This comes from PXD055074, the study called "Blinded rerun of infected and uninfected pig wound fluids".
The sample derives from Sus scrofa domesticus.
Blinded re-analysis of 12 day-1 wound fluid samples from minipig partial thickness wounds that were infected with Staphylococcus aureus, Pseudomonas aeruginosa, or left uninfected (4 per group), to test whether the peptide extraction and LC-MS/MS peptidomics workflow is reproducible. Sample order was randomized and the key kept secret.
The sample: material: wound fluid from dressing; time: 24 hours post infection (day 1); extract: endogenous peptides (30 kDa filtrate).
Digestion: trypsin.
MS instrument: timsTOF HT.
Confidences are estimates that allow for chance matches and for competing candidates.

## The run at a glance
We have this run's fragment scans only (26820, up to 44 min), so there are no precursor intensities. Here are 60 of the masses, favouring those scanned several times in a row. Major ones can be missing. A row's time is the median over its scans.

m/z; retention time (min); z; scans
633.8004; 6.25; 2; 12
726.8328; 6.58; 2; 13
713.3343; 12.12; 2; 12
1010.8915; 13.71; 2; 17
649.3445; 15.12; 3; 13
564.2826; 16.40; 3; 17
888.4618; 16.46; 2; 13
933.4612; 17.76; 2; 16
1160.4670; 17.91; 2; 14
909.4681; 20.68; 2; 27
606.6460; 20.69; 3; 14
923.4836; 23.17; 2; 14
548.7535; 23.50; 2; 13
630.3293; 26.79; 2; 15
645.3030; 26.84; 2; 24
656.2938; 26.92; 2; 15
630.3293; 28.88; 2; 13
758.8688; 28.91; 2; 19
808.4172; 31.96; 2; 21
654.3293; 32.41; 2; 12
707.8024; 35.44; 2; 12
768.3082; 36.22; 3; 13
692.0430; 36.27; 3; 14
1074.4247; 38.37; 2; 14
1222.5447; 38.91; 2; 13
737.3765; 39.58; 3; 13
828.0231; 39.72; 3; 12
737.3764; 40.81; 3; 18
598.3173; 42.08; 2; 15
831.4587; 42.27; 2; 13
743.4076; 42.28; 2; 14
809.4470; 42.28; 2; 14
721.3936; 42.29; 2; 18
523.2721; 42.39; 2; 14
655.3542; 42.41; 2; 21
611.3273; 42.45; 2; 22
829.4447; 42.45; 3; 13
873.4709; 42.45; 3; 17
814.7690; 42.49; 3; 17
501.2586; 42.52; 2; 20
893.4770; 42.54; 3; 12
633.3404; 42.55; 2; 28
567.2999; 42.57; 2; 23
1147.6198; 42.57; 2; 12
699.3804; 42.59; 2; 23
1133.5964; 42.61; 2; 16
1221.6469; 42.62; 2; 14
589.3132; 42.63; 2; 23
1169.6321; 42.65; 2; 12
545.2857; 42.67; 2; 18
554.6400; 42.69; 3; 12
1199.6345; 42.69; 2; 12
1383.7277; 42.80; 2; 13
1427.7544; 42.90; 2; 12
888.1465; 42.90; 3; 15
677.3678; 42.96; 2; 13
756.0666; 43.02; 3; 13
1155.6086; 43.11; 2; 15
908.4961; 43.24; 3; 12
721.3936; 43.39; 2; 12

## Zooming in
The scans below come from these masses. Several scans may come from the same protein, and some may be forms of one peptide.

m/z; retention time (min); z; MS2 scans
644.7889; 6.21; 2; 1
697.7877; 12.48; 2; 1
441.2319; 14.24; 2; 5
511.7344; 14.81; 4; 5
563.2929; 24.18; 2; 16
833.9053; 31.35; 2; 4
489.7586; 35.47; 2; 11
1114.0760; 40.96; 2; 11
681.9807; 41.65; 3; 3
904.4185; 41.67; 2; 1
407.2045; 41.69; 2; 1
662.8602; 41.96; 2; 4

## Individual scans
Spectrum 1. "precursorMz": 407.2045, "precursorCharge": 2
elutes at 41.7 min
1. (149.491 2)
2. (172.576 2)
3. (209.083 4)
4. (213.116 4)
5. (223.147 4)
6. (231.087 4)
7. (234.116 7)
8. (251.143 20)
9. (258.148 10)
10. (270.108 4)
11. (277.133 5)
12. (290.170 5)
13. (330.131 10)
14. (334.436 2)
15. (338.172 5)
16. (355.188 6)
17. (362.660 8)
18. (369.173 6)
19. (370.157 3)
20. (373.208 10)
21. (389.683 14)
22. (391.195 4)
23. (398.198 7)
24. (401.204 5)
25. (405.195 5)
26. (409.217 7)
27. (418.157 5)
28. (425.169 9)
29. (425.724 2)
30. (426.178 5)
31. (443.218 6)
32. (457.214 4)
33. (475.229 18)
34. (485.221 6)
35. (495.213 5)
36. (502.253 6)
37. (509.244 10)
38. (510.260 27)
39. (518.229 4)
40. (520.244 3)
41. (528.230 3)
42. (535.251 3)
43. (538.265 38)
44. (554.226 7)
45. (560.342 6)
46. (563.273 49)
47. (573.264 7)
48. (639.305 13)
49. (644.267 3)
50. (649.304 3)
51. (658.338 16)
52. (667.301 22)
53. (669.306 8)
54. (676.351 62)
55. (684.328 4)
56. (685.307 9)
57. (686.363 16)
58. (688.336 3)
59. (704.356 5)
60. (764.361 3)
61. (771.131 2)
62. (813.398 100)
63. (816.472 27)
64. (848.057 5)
Proposed sequence: HLSAEEK (prob. 0.95)
Assigned peaks:
676.351,y6+
563.273,y5+
538.265,b5+
667.301,b6+
658.338,y6-H2O+
639.305,a6+
258.148,y2-H2O+
330.131,int. AEE
409.217,b4+
398.198,p-H2O++
401.204,int. LSAE
405.195,y3+
520.244,b5-H2O+
649.304,b6-H2O+

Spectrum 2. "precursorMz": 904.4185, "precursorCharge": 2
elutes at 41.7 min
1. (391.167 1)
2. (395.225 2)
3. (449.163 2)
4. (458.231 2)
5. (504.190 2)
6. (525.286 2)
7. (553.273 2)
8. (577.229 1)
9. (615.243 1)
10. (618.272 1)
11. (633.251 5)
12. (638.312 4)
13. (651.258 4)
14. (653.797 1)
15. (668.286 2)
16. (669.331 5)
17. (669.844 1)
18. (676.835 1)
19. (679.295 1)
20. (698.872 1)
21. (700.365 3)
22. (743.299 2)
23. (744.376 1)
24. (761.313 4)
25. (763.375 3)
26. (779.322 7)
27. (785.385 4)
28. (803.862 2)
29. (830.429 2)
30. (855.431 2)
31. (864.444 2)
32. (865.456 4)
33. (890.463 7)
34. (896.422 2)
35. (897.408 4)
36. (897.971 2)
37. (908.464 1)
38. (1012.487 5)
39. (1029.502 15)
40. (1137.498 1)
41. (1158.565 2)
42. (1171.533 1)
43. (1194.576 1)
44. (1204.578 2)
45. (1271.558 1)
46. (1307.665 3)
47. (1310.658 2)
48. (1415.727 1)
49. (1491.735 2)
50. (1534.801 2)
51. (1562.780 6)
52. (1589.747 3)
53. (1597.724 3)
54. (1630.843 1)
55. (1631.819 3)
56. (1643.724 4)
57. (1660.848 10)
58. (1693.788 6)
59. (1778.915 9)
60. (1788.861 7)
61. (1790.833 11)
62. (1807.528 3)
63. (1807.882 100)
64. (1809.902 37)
Proposed sequence: TTADDFQPFFNEKTF (prob. 0.90)
Assigned peaks:
1029.502,y8+
779.322,b7+
1012.487,y8-NH3+
633.251,b6-H2O+
638.312,y5+
761.313,b7-H2O+
651.258,b6+
785.385,y6+
504.190,b5+
395.225,y3+

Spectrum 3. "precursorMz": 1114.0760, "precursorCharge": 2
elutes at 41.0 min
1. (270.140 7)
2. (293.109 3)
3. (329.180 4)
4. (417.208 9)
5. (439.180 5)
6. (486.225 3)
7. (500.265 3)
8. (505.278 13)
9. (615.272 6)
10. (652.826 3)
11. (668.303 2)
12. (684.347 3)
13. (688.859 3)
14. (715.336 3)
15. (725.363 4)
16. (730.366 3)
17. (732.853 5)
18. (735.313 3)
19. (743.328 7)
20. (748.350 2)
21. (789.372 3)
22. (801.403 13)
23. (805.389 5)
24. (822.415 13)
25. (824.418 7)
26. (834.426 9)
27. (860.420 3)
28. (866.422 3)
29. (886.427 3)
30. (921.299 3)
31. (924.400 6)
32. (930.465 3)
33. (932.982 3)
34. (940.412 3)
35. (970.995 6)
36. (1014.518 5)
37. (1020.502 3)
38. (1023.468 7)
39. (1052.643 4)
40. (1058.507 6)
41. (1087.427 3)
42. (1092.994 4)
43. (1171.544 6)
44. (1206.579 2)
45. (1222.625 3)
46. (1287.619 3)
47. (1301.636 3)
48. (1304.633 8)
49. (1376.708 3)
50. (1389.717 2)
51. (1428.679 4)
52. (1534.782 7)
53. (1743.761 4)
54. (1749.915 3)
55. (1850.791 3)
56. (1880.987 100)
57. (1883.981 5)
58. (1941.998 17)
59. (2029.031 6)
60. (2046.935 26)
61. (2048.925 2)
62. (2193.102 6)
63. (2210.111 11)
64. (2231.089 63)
Proposed sequence: QAFPPPNVPGPRFPPPNFPGP (prob. 0.45)
Assigned peaks:
1880.987,y18+
822.415,y8+
505.278,int. PPPNV
834.426,b8-NH3+
417.208,y4+
270.140,y3+
970.995,b18-NH3++
805.389,y8-NH3+
1014.518,y19++
725.363,y7+
930.465,b9-H2O+
688.859,y13++
1222.625,y11+
1376.708,y13+

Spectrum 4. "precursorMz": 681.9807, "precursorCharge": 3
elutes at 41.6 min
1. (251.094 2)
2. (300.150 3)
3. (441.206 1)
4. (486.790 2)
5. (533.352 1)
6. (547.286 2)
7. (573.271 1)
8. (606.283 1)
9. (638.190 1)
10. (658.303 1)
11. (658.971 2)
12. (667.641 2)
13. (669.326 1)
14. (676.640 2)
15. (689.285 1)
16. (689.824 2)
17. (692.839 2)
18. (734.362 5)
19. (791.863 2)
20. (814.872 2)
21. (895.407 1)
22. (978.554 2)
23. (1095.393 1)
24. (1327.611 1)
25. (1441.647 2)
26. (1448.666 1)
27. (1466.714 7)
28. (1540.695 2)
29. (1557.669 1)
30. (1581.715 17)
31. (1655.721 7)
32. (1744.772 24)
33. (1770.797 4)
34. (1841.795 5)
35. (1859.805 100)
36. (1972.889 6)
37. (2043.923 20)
Proposed sequence: AIDYDEDEDGRPKVHVDA (prob. 0.99)
Assigned peaks:
1859.805,y16+
1744.772,y15+
2043.923,p+
1581.715,y14+
1466.714,y13+
1972.889,y17+
1841.795,y16-H2O+
300.150,b3+
978.554,y9+
547.286,y10++
658.303,y17+++
1448.666,y13-H2O+
689.285,b6-H2O+
669.326,y12++
441.206,y4+

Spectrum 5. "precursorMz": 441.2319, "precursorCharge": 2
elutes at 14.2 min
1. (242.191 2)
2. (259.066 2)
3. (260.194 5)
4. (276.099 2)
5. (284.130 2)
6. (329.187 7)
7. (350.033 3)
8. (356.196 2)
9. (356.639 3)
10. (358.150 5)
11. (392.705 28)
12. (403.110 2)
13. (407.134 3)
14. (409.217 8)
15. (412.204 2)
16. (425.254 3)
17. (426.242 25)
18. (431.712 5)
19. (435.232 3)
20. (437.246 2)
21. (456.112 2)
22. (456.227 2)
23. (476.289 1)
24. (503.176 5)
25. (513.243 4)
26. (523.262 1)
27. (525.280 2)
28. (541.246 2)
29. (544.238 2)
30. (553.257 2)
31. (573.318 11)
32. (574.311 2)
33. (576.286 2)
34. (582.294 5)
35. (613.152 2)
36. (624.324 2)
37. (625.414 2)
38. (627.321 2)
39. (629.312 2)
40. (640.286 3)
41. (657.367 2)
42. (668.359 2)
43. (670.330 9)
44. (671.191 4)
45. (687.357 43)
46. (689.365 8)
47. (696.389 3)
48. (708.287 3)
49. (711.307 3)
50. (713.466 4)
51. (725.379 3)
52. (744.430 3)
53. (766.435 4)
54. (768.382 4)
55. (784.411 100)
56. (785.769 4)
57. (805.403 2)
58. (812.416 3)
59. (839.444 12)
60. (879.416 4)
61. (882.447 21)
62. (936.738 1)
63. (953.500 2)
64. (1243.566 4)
Proposed sequence: PPNFPGPR (prob. 0.99)
Assigned peaks:
784.411,y7+
687.357,y6+
392.705,y7++
426.242,y4+
573.318,y5+
670.330,y6-NH3+
409.217,y4-NH3+
329.187,y3+
513.243,int. PNFPG
456.227,b4+

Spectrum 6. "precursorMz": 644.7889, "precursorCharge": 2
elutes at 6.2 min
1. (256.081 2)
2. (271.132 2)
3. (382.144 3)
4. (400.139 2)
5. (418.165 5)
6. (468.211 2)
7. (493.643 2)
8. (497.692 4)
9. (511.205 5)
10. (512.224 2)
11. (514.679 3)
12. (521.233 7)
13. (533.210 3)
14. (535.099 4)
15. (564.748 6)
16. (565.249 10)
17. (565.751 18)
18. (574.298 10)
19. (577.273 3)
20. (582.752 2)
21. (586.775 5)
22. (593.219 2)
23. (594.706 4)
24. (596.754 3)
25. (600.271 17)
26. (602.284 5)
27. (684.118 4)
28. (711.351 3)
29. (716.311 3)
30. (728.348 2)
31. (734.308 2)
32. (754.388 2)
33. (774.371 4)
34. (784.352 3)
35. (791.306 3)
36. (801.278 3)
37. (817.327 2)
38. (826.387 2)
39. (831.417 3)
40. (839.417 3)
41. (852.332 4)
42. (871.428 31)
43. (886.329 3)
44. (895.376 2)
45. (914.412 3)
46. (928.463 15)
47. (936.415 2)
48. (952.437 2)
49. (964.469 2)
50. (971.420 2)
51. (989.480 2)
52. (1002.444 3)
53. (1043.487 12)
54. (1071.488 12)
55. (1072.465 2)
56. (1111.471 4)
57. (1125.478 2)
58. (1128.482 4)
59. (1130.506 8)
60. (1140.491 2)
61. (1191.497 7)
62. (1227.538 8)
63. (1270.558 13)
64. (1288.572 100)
Proposed sequence: SASDGPEAREAGAA (prob. 0.99)
Assigned peaks:
1288.572,p+
871.428,y9+
565.751,y12++
600.271,b13++
928.463,y10+
1071.488,b11+
1043.487,y11+
574.298,y6+
1130.506,y12+
564.748,b12++
418.165,b5+
1111.471,b12-NH3+
1128.482,b12+
774.371,y8+
400.139,b5-H2O+

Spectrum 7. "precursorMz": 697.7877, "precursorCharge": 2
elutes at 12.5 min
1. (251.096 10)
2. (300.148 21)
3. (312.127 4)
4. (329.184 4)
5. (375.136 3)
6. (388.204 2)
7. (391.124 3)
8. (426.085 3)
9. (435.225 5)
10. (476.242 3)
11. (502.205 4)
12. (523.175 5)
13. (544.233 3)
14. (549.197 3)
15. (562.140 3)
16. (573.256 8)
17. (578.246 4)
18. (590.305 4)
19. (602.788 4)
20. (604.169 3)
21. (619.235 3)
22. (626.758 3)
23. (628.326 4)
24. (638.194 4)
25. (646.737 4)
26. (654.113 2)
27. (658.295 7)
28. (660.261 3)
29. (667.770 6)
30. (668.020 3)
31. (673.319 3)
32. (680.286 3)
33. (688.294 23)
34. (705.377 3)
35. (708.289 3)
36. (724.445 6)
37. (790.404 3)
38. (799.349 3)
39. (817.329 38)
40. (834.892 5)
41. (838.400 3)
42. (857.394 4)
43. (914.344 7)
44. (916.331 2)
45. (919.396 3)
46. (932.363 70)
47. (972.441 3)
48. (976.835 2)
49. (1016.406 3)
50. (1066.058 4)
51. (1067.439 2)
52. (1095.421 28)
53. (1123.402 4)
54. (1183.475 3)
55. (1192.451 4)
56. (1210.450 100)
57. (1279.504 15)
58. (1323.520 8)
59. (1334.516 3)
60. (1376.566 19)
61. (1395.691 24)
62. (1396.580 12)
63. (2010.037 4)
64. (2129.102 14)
Against scan 4, the neutral mass is about 649.36 Da lighter. Moved by the same mass: that scan's y14+ to 932.363 (y8+ here), y15+ to 1095.421 (y9+ here), y16+ to 1210.450 (y10+ here), y17+ to 1323.520 (y11+ here).
Proposed sequence: AIDYDEDEDGRP (prob. 0.99)
Assigned peaks:
1210.450,y10+
932.363,y8+
817.329,y7+
1095.421,y9+
688.294,y6+
1279.504,b11+
1323.520,y11+
573.256,y5+
914.344,y8-H2O+
578.246,b5+
1192.451,y10-H2O+
1123.402,b10+

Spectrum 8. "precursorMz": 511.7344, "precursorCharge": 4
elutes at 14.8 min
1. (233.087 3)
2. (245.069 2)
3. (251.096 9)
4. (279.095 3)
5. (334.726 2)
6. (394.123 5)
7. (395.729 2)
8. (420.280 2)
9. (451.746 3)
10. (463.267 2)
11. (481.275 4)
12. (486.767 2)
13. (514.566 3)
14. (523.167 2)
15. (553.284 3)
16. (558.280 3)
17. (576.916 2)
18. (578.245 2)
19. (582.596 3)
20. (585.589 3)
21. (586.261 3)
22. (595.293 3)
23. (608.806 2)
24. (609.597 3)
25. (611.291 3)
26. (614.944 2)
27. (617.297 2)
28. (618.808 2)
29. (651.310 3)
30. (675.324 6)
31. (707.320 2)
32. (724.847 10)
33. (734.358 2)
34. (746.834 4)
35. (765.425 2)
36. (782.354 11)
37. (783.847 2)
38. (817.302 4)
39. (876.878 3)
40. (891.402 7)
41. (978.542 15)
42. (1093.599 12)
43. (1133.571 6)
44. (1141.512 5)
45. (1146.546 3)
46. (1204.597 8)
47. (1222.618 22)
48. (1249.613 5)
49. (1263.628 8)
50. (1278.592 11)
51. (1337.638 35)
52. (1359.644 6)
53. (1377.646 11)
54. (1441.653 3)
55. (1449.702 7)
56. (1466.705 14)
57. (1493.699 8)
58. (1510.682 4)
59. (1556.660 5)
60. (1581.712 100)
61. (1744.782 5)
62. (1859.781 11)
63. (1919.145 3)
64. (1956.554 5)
Same neutral mass as scan 4, at another charge, but 27 min earlier. Recurring here: scan 4's y9+, y13+, y14+, y15+ and y16+.
Proposed sequence: AIDYDEDEDGRPKVHVDA (prob. 0.90)
Assigned peaks:
1581.712,y14+
1337.638,y12+
1222.618,y11+
978.542,y9+
1466.705,y13+
782.354,y14-H2O++
1859.781,y16+
724.847,y13-H2O++
1204.597,y11-H2O+
1744.782,y15+
394.123,int. DYD
279.095,int. DY
765.425,y7+
523.167,int. DYDE
578.245,b5+

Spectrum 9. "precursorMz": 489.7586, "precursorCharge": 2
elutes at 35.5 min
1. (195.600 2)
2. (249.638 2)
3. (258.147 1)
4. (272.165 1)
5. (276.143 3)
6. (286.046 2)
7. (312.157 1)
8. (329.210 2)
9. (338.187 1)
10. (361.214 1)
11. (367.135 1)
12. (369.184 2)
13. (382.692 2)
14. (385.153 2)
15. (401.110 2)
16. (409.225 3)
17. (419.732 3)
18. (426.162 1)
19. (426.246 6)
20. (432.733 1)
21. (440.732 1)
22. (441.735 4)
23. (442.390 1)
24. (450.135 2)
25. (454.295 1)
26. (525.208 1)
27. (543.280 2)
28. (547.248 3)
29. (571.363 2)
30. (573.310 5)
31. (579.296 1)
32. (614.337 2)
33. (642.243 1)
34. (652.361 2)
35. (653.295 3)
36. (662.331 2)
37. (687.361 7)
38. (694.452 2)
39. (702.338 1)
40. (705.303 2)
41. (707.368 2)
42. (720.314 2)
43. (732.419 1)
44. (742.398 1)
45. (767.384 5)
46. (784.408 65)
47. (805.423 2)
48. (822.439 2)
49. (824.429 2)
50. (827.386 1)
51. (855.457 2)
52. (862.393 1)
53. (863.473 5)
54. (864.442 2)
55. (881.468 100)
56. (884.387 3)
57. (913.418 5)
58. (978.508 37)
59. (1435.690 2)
Compared with scan 5, the neutral mass is about 97.05 Da heavier. Shared peaks include that scan's y4+, y5+, y6+ and y7+.
Proposed sequence: PPPNFPGPR (prob. 0.99)
Assigned peaks:
881.468,y8+
784.408,y7+
687.361,y6+
426.246,y4+
573.310,y5+
767.384,y7-NH3+
409.225,y4-NH3+
864.442,y8-NH3+

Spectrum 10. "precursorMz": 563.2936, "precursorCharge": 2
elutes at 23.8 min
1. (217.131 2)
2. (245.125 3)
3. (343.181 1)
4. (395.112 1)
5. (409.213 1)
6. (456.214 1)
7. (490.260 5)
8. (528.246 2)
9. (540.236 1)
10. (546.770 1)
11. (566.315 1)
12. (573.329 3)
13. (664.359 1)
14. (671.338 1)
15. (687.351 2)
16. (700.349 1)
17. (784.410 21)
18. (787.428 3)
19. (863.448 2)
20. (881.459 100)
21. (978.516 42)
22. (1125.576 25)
Against scan 9, this peptide measures about 147.07 Da heavier. Recurring here: that scan's y6+, y7+ and y8+.
Proposed sequence: FPPPNFPGPR (prob. 0.99)
Assigned peaks:
881.459,y8+
978.516,y9+
1125.576,p+
784.410,y7+
245.125,b2+
217.131,a2+
687.351,y6+
409.213,y4-NH3+
700.349,b6+

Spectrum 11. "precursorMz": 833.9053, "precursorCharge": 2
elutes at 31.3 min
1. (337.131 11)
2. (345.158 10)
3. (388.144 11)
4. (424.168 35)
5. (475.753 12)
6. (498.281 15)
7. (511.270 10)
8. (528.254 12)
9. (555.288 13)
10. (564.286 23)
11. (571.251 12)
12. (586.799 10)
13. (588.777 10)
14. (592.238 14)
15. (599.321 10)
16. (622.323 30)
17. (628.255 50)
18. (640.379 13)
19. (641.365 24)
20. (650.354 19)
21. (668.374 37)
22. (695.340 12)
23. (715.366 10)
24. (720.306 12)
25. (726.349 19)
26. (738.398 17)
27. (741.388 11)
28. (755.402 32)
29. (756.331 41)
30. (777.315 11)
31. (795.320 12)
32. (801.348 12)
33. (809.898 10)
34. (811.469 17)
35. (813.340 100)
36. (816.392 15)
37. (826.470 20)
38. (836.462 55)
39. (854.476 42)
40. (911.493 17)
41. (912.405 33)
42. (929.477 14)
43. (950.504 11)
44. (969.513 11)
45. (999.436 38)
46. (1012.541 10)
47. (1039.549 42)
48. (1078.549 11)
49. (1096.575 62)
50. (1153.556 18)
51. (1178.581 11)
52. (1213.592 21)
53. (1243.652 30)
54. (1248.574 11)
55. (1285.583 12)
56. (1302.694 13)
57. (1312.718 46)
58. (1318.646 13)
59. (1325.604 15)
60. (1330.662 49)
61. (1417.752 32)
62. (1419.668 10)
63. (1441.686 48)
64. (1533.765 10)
Proposed sequence: unassigned

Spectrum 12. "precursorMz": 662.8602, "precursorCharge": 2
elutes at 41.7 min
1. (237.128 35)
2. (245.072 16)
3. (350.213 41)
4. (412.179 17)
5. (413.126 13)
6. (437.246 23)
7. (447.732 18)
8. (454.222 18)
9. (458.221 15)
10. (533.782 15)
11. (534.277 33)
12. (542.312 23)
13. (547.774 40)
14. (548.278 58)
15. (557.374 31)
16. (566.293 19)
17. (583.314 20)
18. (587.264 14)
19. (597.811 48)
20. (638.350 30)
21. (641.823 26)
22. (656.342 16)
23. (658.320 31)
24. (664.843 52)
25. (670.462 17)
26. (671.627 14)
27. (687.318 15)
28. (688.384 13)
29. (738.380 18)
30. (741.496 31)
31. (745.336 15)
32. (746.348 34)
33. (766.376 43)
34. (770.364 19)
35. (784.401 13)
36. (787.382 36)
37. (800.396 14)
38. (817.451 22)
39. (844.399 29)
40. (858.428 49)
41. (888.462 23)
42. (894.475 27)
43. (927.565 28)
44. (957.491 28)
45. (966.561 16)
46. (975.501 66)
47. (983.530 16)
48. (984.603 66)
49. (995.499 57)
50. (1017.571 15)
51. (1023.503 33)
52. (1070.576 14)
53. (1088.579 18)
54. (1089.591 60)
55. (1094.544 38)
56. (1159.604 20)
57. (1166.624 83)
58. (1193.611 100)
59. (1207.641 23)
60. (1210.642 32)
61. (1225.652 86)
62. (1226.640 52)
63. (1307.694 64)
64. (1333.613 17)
Proposed sequence: VHLSAEEKEAVL (prob. 0.98)
Assigned peaks:
1193.611,b11+
1225.652,y11+
975.501,y9+
766.376,b7+
350.213,b3+
547.774,b10++
1094.544,b10+
1023.503,b9+
957.491,y9-H2O+
894.475,b8+
888.462,y8+
542.312,y5-NH3+
437.246,b4+
1207.641,y11-H2O+
1088.579,y10+
447.732,b8++
458.221,int. AEEK
800.396,y7-NH3+
1070.576,y10-H2O+
688.384,y6+

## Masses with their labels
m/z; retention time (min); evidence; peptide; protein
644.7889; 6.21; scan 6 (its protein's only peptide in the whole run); SASDGPEAREAGAA; Sialophorin (A0A8D1L0F1) (rests on one peptide)
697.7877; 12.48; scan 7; AIDYDEDEDGRP; FGB
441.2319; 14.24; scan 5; PPNFPGPR; Prophenin and tritrpticin precursor (P51524)
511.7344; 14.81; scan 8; AIDYDEDEDGRPKVHVDA; FGB
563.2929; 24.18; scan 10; FPPPNFPGPR; Prophenin and tritrpticin precursor (P51524)
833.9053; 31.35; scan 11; unassigned; -
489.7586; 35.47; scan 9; PPPNFPGPR; Prophenin and tritrpticin precursor (P51524)
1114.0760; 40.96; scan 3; QAFPPPNVPGPRFPPPNFPGP (only a guess); Prophenin and tritrpticin precursor (P51524), if the peptide is right
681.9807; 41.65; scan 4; AIDYDEDEDGRPKVHVDA; FGB
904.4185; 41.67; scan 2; TTADDFQPFFNEKTF; F2
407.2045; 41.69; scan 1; HLSAEEK; HBB (or a close relative)
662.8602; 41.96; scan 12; VHLSAEEKEAVL; HBB (or a close relative)

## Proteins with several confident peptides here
- Scans 1 and 12: 2 peptides of Hemoglobin subunit beta (HBB, P02067). These scans cover residues 2-13 of its 147 residues.
- Scans 4, 7 and 8: 2 peptides of Fibrinogen beta chain (FGB, P14477). These scans cover residues 1-18 of its 19 residues.
- Scans 5, 9 and 10: 3 peptides of Prophenin and tritrpticin precursor (P51524). These scans cover residues 142-151 of its 212 residues. Scan 3 may belong here too.